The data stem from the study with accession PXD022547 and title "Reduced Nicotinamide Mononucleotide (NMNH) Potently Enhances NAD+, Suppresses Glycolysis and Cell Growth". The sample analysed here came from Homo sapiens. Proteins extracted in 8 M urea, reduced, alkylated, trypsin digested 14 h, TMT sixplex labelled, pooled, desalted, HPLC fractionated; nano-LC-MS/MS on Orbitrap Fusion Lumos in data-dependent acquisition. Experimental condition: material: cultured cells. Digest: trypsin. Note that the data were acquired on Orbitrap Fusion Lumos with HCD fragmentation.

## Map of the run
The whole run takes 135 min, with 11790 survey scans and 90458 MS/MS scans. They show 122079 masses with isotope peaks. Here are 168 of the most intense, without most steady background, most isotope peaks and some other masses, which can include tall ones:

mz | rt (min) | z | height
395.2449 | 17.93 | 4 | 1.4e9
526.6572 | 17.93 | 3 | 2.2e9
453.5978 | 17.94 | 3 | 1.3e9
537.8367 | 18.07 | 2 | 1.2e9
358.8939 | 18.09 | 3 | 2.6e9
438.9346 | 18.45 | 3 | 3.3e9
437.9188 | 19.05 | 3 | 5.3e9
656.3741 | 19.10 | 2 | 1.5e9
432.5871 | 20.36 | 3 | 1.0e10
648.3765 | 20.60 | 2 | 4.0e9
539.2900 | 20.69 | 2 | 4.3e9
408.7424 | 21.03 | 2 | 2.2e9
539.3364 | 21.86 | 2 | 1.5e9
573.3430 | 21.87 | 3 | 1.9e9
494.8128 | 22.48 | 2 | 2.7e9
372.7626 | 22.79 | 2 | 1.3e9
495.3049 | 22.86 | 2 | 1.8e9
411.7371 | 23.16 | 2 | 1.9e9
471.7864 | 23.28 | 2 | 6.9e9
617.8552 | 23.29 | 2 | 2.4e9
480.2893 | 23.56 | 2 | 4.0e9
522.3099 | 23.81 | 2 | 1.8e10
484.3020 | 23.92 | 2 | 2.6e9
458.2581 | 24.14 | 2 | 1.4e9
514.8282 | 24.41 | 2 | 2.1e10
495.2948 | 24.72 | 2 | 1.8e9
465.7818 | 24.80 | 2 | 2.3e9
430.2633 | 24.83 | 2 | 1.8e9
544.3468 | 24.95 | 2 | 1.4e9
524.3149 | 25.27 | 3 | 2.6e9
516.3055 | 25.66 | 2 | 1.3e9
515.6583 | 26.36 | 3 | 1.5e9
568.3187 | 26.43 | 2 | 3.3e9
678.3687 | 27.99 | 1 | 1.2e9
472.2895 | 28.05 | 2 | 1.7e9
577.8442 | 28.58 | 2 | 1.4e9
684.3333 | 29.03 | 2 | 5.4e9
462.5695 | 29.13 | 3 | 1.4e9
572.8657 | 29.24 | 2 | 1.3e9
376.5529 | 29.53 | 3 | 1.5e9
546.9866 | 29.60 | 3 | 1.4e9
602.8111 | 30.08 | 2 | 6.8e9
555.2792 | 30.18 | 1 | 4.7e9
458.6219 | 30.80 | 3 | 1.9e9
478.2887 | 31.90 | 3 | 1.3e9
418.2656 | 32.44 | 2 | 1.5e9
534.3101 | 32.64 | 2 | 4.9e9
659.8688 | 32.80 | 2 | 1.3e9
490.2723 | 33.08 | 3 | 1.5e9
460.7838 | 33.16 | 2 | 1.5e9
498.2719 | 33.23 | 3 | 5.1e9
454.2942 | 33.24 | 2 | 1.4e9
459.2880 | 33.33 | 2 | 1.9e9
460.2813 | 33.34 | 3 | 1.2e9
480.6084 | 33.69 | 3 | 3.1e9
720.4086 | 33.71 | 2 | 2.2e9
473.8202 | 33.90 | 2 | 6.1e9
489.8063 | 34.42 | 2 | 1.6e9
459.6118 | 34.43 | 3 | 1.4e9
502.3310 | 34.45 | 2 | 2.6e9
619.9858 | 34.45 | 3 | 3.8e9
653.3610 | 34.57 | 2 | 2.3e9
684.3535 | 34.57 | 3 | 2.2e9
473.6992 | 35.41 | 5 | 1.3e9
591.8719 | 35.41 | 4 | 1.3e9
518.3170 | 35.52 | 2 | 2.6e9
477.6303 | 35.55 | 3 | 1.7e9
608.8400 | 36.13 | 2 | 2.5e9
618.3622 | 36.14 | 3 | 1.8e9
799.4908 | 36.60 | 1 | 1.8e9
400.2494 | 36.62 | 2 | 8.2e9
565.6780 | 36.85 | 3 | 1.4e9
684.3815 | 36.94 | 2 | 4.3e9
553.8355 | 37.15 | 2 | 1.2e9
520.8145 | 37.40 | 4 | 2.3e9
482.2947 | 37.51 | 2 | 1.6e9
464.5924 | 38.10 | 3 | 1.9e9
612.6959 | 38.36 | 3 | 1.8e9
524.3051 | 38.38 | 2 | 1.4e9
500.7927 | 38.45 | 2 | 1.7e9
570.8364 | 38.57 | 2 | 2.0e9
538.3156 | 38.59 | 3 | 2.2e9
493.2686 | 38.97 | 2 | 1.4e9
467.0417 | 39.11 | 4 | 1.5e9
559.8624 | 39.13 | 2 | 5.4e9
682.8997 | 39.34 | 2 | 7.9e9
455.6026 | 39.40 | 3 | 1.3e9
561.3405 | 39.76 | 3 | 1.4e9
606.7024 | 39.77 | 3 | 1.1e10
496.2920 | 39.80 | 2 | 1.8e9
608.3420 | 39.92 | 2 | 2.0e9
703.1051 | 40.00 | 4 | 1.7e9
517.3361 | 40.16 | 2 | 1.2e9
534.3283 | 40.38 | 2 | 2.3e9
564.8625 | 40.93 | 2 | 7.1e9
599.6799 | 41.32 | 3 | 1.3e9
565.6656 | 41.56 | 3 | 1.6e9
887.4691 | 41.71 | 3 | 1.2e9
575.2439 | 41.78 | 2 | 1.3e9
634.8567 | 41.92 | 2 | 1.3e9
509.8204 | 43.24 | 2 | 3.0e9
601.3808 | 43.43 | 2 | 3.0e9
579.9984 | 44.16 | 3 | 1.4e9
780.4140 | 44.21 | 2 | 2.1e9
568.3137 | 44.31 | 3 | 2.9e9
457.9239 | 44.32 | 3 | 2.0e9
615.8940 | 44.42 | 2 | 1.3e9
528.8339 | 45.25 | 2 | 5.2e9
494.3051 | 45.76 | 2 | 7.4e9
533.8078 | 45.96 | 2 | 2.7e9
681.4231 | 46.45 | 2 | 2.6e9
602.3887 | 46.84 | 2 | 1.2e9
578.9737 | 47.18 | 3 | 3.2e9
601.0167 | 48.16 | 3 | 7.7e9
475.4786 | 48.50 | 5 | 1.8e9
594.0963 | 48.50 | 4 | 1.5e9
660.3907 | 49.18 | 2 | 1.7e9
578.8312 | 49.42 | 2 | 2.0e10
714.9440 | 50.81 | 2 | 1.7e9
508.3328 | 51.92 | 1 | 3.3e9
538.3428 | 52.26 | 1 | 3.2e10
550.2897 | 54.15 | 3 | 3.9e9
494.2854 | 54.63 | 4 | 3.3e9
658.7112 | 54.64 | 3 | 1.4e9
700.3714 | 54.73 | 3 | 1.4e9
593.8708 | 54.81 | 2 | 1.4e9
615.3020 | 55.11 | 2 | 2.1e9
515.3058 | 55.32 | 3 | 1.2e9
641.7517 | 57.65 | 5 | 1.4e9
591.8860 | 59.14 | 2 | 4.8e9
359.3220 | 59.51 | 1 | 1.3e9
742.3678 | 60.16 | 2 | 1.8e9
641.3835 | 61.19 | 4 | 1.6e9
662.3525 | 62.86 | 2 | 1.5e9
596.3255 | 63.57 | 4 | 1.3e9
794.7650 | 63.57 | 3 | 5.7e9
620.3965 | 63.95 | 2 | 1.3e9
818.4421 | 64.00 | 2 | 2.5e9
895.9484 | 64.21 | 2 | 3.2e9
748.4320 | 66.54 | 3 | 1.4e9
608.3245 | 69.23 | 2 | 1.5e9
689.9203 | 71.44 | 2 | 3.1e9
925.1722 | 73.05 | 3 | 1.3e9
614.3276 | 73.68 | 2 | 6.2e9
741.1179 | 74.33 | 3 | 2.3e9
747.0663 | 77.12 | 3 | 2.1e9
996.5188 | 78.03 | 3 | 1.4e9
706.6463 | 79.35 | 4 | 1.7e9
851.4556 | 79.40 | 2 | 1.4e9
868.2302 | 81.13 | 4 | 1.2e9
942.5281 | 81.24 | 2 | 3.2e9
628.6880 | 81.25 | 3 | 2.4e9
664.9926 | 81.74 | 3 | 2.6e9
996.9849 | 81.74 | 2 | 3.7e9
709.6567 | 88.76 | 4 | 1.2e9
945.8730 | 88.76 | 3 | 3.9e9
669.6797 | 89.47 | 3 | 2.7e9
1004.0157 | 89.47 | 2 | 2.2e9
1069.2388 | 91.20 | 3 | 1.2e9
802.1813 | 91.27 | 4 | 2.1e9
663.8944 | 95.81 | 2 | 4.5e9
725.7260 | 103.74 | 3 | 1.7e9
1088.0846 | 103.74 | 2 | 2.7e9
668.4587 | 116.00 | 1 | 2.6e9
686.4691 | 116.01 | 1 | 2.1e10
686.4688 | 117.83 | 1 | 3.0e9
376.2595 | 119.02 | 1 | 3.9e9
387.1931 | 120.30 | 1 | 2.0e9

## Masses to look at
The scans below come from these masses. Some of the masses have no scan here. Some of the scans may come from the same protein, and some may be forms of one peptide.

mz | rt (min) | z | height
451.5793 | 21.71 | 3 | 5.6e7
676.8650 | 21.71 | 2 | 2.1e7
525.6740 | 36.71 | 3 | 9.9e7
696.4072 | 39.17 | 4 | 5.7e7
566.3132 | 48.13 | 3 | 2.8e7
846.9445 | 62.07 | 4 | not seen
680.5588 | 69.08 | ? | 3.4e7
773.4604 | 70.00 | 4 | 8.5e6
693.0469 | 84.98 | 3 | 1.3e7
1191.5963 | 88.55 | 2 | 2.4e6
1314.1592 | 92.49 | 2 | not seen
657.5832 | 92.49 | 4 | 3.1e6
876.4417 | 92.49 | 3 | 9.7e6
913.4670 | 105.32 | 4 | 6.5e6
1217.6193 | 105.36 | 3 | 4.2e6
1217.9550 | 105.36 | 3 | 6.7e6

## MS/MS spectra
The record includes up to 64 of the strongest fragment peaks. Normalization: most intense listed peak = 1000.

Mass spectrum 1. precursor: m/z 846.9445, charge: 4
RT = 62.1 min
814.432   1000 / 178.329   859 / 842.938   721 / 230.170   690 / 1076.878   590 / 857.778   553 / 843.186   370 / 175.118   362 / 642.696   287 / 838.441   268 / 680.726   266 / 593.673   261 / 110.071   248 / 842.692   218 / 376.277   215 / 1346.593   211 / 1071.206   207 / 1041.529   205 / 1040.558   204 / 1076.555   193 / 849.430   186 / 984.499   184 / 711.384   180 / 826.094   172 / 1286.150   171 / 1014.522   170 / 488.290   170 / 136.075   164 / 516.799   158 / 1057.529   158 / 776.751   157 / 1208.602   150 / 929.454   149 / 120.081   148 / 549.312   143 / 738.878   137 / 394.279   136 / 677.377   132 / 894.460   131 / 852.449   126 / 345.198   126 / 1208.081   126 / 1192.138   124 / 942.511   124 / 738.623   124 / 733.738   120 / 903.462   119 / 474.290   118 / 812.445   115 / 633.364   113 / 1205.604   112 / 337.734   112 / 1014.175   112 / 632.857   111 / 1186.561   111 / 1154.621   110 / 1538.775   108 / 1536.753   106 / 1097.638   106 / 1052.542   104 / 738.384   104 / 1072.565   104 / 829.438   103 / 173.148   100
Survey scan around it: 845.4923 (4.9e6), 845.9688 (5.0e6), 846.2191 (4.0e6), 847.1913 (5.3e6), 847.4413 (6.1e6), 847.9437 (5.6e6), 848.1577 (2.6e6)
Assignments:
110.071: imm H
120.081: imm F
136.075: imm Y
175.118: y1
230.170: tag ion
345.198: b1
488.290: b4 2+
516.799: b5 2+
549.312: y4
593.673: b9 3+
642.696: b10 3+
677.377: y5
711.384: b8 2+
733.738: b12 3+
776.751: b13 3+
814.432: y6
842.692: p-NH3 4+
842.938: p-NH3 4+ 13C
843.186: p-NH3 4+ 13C2
857.778: b15 3+
903.462: b16 3+
929.454: y7
1014.175: y20 3+
1057.529: y8
1186.561: y9
1205.604: y17 2+
1286.150: b15 2+
1346.593: y10
Leading candidate: (+229.16)-DK(+229.16)LC(+57.02)GPYEK(+229.16)FIC(+57.02)EQDHQNFLR, probability 0.99

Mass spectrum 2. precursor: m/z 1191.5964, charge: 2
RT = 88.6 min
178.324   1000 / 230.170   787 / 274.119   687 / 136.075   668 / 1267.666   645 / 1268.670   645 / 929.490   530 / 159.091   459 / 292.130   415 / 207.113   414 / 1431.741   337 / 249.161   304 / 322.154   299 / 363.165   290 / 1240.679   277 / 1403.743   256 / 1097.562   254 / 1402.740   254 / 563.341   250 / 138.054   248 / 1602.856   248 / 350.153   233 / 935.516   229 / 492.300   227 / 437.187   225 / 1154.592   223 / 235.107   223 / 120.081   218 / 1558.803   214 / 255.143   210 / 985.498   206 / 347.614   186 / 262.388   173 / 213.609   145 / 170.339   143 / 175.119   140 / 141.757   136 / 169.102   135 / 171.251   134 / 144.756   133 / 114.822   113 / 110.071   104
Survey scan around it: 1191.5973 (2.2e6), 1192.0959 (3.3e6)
Assignments:
120.081: imm F
136.075: imm Y
159.091: imm W
207.113: a2
235.107: b2
363.165: int YQA
929.490: b9
1097.562: b11
1154.592: b12
1267.666: b13
1268.670: b13 13C
1558.803: b15
Leading candidate: SFVGLGPRDPAGIYQAQSWYLG, probability 0.80

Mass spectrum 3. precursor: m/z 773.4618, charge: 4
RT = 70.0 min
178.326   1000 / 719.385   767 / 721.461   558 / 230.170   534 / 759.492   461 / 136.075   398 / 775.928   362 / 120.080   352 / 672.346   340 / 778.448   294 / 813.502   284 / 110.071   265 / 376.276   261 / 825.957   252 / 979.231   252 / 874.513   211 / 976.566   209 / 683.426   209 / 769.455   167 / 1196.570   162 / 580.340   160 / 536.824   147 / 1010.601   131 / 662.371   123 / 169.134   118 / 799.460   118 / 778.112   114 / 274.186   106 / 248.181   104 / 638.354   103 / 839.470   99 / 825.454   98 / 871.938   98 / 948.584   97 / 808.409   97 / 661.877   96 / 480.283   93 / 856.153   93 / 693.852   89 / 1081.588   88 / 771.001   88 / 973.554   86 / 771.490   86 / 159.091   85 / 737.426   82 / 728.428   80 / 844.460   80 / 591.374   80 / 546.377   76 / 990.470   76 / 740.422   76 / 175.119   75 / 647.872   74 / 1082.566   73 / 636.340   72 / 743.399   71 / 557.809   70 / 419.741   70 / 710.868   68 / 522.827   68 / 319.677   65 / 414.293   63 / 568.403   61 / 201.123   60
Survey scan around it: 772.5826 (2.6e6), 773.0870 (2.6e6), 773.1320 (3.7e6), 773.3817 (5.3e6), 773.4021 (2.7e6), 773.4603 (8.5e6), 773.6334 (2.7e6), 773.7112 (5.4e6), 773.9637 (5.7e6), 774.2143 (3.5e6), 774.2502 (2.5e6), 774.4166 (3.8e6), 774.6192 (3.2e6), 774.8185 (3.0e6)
Assignments:
136.075: imm Y
230.170: tag ion
376.276: y1
480.283: b4 2+
536.824: b5 2+
546.377: y3
568.403: int PLK(+229.16)
580.340: b6 2+
661.877: b7 2+
683.426: int PLK(+229.16)N(+0.98)
710.868: b8-NH3 2+
719.385: b8 2+
721.461: y10 2+
759.492: y6
771.001: y11 2+
775.928: b9 2+
778.112: b14 3+
778.448: b14 3+ 13C
825.454: b10 2+
874.513: y7
Leading candidate: (+229.16)-EK(+229.16)ENLSYDLVPLK(+229.16)N(+0.98)GGVGIK(+229.16), probability 0.99

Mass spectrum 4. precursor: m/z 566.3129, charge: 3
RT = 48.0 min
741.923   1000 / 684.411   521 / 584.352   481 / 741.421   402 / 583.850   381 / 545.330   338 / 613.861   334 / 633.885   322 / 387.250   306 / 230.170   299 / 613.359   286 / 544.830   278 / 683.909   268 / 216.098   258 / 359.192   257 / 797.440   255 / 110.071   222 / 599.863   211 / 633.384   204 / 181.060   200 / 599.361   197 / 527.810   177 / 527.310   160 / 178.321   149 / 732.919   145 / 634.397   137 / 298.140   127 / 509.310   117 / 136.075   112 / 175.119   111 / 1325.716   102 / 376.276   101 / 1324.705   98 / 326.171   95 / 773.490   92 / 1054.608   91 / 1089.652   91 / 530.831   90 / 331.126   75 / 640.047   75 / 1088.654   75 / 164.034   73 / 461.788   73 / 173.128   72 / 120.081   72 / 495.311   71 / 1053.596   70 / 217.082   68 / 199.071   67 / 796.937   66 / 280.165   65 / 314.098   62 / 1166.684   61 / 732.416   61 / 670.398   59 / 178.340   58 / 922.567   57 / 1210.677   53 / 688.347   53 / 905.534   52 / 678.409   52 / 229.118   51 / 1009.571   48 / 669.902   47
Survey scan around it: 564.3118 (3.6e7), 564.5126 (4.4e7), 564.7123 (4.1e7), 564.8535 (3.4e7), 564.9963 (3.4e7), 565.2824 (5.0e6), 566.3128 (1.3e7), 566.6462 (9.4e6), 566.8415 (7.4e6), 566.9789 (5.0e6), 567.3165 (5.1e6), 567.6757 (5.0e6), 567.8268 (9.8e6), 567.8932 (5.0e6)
Assignments:
136.075: imm Y
175.119: y1
199.071: b2-NH3
216.098: b2
230.170: tag ion
314.098: b3-NH3
331.126: b3
461.788: y5 2+
527.310: y6 2+
527.810: y6 2+ 13C
583.850: y7 2+
584.352: y7 2+ 13C
633.384: y8 2+
678.409: y3-NH3
683.909: y9 2+
732.416: y10-H2O 2+
741.421: y10 2+
796.937: y11-NH3 2+
905.534: y5-NH3
922.567: y5
1053.596: y6
1054.608: y6 13C
1166.684: y7
Leading candidate: SQDTVLMNLYK(+229.16)R, probability 0.99

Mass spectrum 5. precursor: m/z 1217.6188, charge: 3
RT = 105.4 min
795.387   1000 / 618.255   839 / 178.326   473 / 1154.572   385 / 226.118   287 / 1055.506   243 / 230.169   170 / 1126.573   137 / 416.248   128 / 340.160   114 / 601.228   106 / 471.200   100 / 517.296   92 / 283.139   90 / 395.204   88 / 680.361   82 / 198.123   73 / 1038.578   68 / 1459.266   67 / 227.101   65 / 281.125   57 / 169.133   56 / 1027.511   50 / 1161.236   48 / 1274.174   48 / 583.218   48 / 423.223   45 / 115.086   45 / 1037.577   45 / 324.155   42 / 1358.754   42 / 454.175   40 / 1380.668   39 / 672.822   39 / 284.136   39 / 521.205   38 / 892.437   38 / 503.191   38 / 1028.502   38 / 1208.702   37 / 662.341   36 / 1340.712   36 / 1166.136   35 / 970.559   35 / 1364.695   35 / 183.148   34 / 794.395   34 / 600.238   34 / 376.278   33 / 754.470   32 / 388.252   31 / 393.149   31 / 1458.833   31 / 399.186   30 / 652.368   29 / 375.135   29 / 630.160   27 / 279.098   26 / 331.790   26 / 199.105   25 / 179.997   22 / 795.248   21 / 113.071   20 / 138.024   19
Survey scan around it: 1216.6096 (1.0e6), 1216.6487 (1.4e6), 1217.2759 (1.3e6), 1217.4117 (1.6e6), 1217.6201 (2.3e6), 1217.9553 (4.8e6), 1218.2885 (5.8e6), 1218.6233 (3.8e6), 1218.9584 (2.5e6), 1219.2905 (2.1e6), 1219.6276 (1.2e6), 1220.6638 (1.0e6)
Assignments:
198.123: int PQ-CO
226.118: int PQ
227.101: int PE
230.169: tag ion
279.098: y2
283.139: int PQG
324.155: int PEP
340.160: int PQGG
375.135: y4-H2O
388.252: a1
393.149: y4
416.248: b1
423.223: int VPEP
471.200: int PQGGM
503.191: y5-H2O
517.296: b2
521.205: y5
600.238: y6-H2O
601.228: y6-NH3
618.255: y6
652.368: a3
662.341: b3-H2O
680.361: b3
795.387: b4
892.437: b5
970.559: int PWLK(+229.16)SE
1027.511: a6
1055.506: b6
1126.573: a7
1154.572: b7
1380.668: b9
1459.266: b21-NH3 2+
Leading candidate: (+229.16)-WTYDPYVPEPVPWLK(+229.16)SEISSTVPQGGME, probability 0.90

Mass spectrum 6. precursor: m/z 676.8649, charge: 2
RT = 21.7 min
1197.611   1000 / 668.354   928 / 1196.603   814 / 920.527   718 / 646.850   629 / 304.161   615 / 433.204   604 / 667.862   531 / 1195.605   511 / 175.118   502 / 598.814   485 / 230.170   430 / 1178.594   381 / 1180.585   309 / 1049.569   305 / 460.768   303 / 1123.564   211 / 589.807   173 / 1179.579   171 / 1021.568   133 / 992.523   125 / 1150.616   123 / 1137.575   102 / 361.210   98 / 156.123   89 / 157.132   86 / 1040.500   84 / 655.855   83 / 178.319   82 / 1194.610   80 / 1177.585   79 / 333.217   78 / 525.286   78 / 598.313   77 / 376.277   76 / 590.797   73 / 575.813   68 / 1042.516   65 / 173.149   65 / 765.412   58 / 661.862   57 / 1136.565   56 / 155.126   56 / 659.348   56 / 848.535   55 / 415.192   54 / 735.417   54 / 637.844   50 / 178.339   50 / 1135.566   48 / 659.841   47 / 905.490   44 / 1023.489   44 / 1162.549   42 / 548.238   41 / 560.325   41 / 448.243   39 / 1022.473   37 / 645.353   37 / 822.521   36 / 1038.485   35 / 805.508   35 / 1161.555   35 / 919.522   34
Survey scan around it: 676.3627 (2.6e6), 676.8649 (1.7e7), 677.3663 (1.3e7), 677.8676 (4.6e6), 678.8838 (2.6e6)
Assignments:
175.118: y1
230.170: tag ion
304.161: y2
333.217: a1
361.210: b1
415.192: y3-H2O
433.204: y3
448.243: b2
460.768: b4 2+
525.286: b5 2+
560.325: int SK(+229.16)D
589.807: b6 2+
667.862: p-H2O 2+
668.354: p-NH3 2+
805.508: b3
905.490: y5
920.527: b4
992.523: y6
1021.568: a5
1049.569: b5
Leading candidate: (+229.16)-MSK(+229.16)DEER, probability 0.99

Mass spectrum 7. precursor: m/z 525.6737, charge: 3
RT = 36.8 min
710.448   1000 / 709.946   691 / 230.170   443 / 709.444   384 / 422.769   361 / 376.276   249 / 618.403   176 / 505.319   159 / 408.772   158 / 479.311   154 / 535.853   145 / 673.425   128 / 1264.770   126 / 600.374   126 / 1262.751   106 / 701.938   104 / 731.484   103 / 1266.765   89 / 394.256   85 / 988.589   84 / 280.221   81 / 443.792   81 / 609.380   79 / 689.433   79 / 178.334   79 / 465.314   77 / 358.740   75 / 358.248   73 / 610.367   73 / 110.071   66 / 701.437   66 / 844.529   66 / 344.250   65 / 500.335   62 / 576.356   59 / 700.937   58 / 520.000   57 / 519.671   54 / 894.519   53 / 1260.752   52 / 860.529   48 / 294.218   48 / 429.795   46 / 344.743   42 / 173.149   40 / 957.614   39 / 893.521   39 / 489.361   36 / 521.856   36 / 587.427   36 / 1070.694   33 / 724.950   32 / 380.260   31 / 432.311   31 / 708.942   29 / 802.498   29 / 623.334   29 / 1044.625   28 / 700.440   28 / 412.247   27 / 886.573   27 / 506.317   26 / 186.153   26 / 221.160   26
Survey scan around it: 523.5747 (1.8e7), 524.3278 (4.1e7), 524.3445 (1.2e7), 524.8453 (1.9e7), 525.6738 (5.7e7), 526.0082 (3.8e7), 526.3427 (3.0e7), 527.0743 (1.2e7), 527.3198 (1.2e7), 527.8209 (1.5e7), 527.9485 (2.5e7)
Assignments:
230.170: tag ion
294.218: b1 2+
358.248: b2 2+
376.276: y1
422.769: b3 2+
479.311: b4 2+
505.319: y2
519.671: p-H2O 3+
520.000: p-NH3 3+
535.853: b5 2+
587.427: b1
600.374: b6 2+
618.403: y3
731.484: y4
844.529: b3
860.529: y5
957.614: b4
988.589: y6
1070.694: b5
Leading candidate: (+229.16)-K(+229.16)QEILEK(+229.16), probability 0.85

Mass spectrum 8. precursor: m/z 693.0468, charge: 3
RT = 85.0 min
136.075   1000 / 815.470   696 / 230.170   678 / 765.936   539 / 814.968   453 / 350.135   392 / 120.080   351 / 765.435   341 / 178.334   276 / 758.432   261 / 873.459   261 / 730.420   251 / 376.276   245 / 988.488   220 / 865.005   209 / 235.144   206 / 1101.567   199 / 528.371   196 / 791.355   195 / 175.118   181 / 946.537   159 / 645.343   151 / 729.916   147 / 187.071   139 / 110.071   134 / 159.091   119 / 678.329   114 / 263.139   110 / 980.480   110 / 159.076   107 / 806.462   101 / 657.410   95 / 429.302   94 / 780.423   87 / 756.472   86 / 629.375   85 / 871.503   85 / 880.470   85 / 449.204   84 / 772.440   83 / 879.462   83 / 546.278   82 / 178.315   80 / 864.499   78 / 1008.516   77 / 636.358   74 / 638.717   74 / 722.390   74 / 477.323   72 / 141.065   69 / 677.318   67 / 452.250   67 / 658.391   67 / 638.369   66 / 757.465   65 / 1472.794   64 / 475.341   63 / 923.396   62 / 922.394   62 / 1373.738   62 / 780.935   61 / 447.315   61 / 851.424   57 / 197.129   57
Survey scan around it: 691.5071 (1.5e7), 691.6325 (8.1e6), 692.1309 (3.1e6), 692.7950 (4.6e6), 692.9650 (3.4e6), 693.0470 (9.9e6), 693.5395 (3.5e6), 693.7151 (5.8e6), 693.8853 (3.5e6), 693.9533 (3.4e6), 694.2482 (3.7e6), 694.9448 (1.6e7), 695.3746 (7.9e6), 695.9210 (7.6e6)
Assignments:
136.075: imm Y
159.076: a2
159.091: imm W
175.118: y1
187.071: b2
230.170: tag ion
350.135: b3
449.204: b4
528.371: int VAK(+229.16)
546.278: y4
645.343: y5
657.410: int AK(+229.16)LD
729.916: y10 2+
730.420: y10 2+ 13C
758.432: y6
765.435: y11 2+
765.936: y11 2+ 13C
806.462: y12-NH3 2+
814.968: y12 2+
815.470: y12 2+ 13C
864.499: y13 2+
873.459: y7
988.488: y8
1101.567: y9
Leading candidate: GEYVVAK(+229.16)LDDLVNWAR, probability 0.99

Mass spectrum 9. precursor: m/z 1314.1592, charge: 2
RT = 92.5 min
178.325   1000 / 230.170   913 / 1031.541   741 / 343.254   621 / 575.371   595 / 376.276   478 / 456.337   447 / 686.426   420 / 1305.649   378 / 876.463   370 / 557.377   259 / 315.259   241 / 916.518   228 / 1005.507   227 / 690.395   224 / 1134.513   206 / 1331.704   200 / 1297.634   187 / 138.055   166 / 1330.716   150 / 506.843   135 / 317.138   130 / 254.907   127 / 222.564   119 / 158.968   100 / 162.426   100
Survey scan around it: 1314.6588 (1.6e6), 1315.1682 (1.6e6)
Assignments:
230.170: tag ion
315.259: a1
343.254: b1
376.276: y1
456.337: b2
557.377: b3
575.371: y3
686.426: b4
690.395: y4
876.463: y6
916.518: b6
1005.507: y7
1031.541: b7
1134.513: y17-NH3 2+
1297.634: y9
1305.649: p-NH3 2+
1330.716: b9
Leading candidate: (+229.16)-LLTETEDWLYEEGEDQAK(+229.16), probability 0.99

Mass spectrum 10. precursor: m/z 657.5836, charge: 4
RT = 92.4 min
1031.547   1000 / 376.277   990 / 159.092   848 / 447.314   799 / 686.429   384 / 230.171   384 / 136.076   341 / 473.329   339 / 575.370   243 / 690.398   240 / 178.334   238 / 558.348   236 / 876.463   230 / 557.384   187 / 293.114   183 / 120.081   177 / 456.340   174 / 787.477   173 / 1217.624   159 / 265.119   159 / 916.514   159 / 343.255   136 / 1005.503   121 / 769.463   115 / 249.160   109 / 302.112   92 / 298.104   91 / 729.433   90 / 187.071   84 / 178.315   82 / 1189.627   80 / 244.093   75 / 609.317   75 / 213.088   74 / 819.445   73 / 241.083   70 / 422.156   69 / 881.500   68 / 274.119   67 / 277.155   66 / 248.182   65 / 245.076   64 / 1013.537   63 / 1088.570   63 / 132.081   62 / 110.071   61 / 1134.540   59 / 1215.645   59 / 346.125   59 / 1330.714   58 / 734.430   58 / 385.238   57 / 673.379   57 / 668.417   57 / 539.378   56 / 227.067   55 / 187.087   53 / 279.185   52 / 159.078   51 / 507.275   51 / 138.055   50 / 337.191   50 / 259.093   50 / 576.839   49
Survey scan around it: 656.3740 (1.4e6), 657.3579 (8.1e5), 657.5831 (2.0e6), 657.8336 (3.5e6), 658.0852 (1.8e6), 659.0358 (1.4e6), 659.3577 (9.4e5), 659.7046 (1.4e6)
The same neutral mass as scan 9, in a different charge state and at about the same time. Shared peaks include that scan's b6, b7, b9, y1, y3, y4, y6 and y7.
Assignments:
136.076: imm Y
159.078: int EG-CO
159.092: imm W
187.071: int EG
227.067: int ED-H2O
230.171: tag ion
241.083: int EE-H2O
244.093: int DQ
245.076: int ED
249.160: int LY-CO
259.093: int EE
265.119: int YE-CO
274.119: int DW-CO
277.155: int LY
293.114: int YE
302.112: int DW
337.191: y4-NH3 2+
343.255: b1
346.125: int TED
376.277: y1
422.156: int YEE
447.314: y2
456.340: b2
539.378: b3-H2O
557.384: b3
558.348: y3-NH3
575.370: y3
668.417: b4-H2O
673.379: y4-NH3
686.429: b4
690.398: y4
769.463: b5-H2O
787.477: b5
819.445: y5
876.463: y6
916.514: b6
1005.503: y7
1013.537: b7-H2O
1031.547: b7
1134.540: y8
1189.627: a8
1217.624: b8
1330.714: b9
Leading candidate: (+229.16)-LLTETEDWLYEEGEDQAK(+229.16), probability 0.99

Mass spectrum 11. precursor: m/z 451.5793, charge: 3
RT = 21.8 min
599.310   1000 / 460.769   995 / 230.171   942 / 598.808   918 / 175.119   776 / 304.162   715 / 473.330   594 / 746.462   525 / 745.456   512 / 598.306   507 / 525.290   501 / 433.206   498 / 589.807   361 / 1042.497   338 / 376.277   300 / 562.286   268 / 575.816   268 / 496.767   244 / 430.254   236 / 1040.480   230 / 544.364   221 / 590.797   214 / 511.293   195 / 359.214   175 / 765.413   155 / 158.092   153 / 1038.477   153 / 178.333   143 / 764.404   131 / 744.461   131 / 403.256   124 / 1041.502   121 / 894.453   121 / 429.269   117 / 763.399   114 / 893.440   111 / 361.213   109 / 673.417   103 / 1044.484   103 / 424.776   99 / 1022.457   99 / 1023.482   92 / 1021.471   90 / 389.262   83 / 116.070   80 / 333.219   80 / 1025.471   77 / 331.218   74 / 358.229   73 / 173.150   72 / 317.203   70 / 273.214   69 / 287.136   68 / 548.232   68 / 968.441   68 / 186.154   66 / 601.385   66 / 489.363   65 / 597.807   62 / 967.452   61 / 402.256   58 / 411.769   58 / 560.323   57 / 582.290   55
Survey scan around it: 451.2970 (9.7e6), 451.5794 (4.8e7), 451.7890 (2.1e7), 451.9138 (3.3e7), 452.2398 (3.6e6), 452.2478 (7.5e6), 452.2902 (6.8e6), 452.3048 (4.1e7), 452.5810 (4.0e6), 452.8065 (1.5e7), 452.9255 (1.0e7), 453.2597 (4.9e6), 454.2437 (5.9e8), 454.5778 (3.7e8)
Same neutral mass as scan 6, at another charge and at about the same time. Shared peaks include scan 6's b1, b4 2+, b5 2+, b6 2+, y1, y2 and y3.
Assignments:
158.092: y1-NH3
175.119: y1
230.171: tag ion
287.136: y2-NH3
304.162: y2
333.219: a1
361.213: b1
403.256: b3 2+
433.206: y3
460.769: b4 2+
496.767: y6 2+
525.290: b5 2+
548.232: y4
560.323: int SK(+229.16)D
589.807: b6 2+
Leading candidate: (+229.16)-MSK(+229.16)DEER, probability 0.99

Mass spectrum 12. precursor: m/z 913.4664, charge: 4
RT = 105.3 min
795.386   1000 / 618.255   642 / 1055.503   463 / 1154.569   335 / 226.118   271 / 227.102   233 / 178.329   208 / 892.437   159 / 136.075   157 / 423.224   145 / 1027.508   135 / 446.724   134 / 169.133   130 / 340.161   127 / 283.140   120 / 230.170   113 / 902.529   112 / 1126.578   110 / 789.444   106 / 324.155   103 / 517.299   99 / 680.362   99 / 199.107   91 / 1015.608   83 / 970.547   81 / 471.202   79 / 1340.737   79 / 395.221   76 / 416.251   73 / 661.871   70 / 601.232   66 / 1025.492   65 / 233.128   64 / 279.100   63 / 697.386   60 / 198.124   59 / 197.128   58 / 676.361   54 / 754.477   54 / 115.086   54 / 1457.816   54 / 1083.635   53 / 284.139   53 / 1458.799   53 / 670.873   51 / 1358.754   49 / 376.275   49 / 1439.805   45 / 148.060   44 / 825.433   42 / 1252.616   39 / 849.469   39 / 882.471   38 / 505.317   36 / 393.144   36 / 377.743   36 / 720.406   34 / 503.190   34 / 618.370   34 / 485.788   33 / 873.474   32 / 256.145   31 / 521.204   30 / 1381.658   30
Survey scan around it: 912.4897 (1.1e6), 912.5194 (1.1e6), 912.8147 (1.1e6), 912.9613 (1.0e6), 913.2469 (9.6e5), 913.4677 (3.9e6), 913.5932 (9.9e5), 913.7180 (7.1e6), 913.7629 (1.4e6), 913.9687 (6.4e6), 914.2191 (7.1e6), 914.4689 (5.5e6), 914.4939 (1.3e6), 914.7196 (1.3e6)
Same neutral mass as scan 5, in a different charge state and at about the same time. Shared peaks include that scan's b4, b5, b6, b7, y2, y4, y5 and y6.
Assignments:
136.075: imm Y
148.060: y1
169.133: int VP-CO
197.128: int VP
198.124: int PQ-CO
199.107: int PE-CO
226.118: int PQ
227.102: int PE
230.170: tag ion
256.145: int PW-CO
279.100: y2
283.140: int PQG
284.139: int PW
324.155: int PEP
340.161: int PQGG
393.144: y4
416.251: b1
423.224: int VPEP
471.202: int PQGGM
503.190: y5-H2O
517.299: b2
521.204: y5
601.232: y6-NH3
618.255: y6
680.362: b3
754.477: int PWLK(+229.16)
795.386: b4
892.437: b5
1027.508: a6
1055.503: b6
1126.578: a7
1154.569: b7
Leading candidate: (+229.16)-WTYDPYVPEPVPWLK(+229.16)SEISSTVPQGGME, probability 0.90
Likely co-fragmented peptide: (+229.16)-QFGNILILSGDVNLAESDLAYTR, 3+, precursor 913.49. Ions: b4 676.361, b5 789.444, b6 902.529, b7 1015.608, y9 1025.492, y11 1252.616

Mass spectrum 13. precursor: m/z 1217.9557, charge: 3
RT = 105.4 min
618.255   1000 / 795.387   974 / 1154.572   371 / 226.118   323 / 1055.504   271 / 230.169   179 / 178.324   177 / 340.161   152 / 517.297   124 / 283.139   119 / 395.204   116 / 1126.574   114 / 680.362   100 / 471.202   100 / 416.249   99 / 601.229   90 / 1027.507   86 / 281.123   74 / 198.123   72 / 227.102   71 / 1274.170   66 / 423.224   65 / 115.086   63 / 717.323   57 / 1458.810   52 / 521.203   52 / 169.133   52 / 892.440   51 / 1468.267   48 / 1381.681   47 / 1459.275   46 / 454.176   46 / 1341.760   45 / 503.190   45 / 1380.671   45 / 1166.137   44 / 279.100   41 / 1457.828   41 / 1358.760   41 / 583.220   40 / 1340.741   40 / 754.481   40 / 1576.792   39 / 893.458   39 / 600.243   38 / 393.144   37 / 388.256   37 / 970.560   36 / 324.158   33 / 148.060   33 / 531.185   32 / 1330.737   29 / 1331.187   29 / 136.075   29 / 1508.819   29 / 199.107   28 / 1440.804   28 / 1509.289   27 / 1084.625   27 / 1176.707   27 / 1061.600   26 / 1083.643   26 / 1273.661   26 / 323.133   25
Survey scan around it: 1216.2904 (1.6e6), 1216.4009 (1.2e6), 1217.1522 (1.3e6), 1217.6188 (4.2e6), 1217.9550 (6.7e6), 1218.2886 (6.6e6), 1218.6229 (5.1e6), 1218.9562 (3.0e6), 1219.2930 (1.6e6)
Assignments:
136.075: imm Y
148.060: y1
198.123: int PQ-CO
199.107: int PE-CO
226.118: int PQ
227.102: int PE
230.169: tag ion
279.100: y2
283.139: int PQG
324.158: int PEP
340.161: int PQGG
388.256: a1
393.144: y4
416.249: b1
423.224: int VPEP
471.202: int PQGGM
503.190: y5-H2O
517.297: b2
521.203: y5
600.243: y6-H2O
601.229: y6-NH3
618.255: y6
680.362: b3
717.323: y7
754.481: int PWLK(+229.16)
795.387: b4
892.440: b5
970.560: int PWLK(+229.16)SE
1027.507: a6
1055.504: b6
1126.574: a7
1154.572: b7
1273.661: b17 2+
1274.170: b17 2+ 13C
1380.671: b9
1381.681: b9 13C
1576.792: b11
Leading candidate: (+229.16)-WTYDPYVPEPVPWLK(+229.16)SEISSTVPQGGME with an M+1 precursor, probability 0.99

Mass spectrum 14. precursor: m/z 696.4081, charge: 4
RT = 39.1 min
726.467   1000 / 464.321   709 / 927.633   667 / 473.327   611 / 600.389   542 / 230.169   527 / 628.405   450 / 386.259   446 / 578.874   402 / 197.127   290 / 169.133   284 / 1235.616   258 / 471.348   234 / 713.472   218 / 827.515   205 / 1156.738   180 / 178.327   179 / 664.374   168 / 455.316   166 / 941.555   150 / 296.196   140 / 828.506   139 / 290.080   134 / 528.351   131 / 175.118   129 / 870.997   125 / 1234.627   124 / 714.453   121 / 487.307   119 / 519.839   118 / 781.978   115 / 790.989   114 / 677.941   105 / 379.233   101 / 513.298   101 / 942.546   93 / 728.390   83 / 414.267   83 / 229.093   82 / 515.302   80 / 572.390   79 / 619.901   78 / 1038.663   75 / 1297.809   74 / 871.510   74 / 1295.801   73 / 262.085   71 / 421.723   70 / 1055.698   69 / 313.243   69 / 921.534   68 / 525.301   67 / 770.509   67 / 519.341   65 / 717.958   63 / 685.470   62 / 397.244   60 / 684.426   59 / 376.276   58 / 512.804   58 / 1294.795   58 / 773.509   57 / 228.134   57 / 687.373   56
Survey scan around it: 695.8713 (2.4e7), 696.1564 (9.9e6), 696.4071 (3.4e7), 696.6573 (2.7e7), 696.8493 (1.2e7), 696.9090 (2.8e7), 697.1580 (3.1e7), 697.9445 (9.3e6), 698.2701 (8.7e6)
Assignments:
169.133: int PV-CO
197.127: int PV
228.134: int LN
229.093: int NN
230.169: tag ion
262.085: int TC(+57.02)
290.080: int C(+57.02)E
296.196: int PVV
376.276: y1
397.244: int PVVT
455.316: y2-H2O
464.321: y4 2+
471.348: b2
473.327: y2
487.307: int K(+229.16)E
512.804: b7-H2O 2+
513.298: b7-NH3 2+
519.839: y5-NH3 2+
525.301: int PVVTQ
528.351: y5 2+
572.390: a3
578.874: y6 2+
600.389: b3
619.901: y7-NH3 2+
628.405: y7 2+
677.941: y8 2+
713.472: b4
717.958: y9-NH3 2+
726.467: y9 2+
781.978: y10-H2O 2+
790.989: y10 2+
827.515: b5
870.997: y11 2+
921.534: y12 2+
927.633: y4
941.555: b6
1038.663: y5-NH3
1055.698: y5
1156.738: y6
Leading candidate: IK(+229.16)ELNNTC(+57.02)EPVVTQPK(+229.16)PK(+229.16), probability 0.99

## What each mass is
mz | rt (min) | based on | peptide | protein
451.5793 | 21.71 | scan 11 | (+229.16)-MSK(+229.16)DEER | NFIC (or a close relative)
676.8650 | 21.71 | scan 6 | (+229.16)-MSK(+229.16)DEER | NFIC (or a close relative)
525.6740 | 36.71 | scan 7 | (+229.16)-K(+229.16)QEILEK(+229.16) | RBM26 (or a close relative)
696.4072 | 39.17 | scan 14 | IK(+229.16)ELNNTC(+57.02)EPVVTQPK(+229.16)PK(+229.16) | HSPH1
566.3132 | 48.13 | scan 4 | SQDTVLMNLYK(+229.16)R | TSR1
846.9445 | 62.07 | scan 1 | (+229.16)-DK(+229.16)LC(+57.02)GPYEK(+229.16)FIC(+57.02)EQDHQNFLR | HSPH1
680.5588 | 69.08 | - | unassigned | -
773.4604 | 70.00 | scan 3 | (+229.16)-EK(+229.16)ENLSYDLVPLK(+229.16)N(+0.98)GGVGIK(+229.16) | HSPH1
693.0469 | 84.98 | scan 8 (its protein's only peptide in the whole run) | GEYVVAK(+229.16)LDDLVNWAR | NDUFS7 (rests on one peptide)
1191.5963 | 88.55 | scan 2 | SFVGLGPRDPAGIYQAQSWYLG (uncertain) | NFIC, if the peptide is right
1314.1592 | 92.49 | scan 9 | (+229.16)-LLTETEDWLYEEGEDQAK(+229.16) | HSPH1
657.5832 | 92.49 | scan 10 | (+229.16)-LLTETEDWLYEEGEDQAK(+229.16) | HSPH1
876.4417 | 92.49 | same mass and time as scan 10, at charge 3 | (+229.16)-LLTETEDWLYEEGEDQAK(+229.16) | HSPH1
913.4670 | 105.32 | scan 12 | (+229.16)-WTYDPYVPEPVPWLK(+229.16)SEISSTVPQGGME | TSR1
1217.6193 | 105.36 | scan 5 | (+229.16)-WTYDPYVPEPVPWLK(+229.16)SEISSTVPQGGME | TSR1
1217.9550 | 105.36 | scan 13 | (+229.16)-WTYDPYVPEPVPWLK(+229.16)SEISSTVPQGGME with an M+1 precursor | TSR1

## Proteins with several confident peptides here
- Scans 1, 3, 9, 10 and 14: 4 peptides of Heat shock protein 105 kDa (HSPH1, Q92598). These scans cover residues 83-102, 647-685 and 789-806 of its 858 residues.
- Scans 4, 5, 12 and 13: 2 peptides of Pre-rRNA-processing protein TSR1 homolog (TSR1, Q2NL82). These scans cover residues 761-772 and 777-804 of its 804 residues.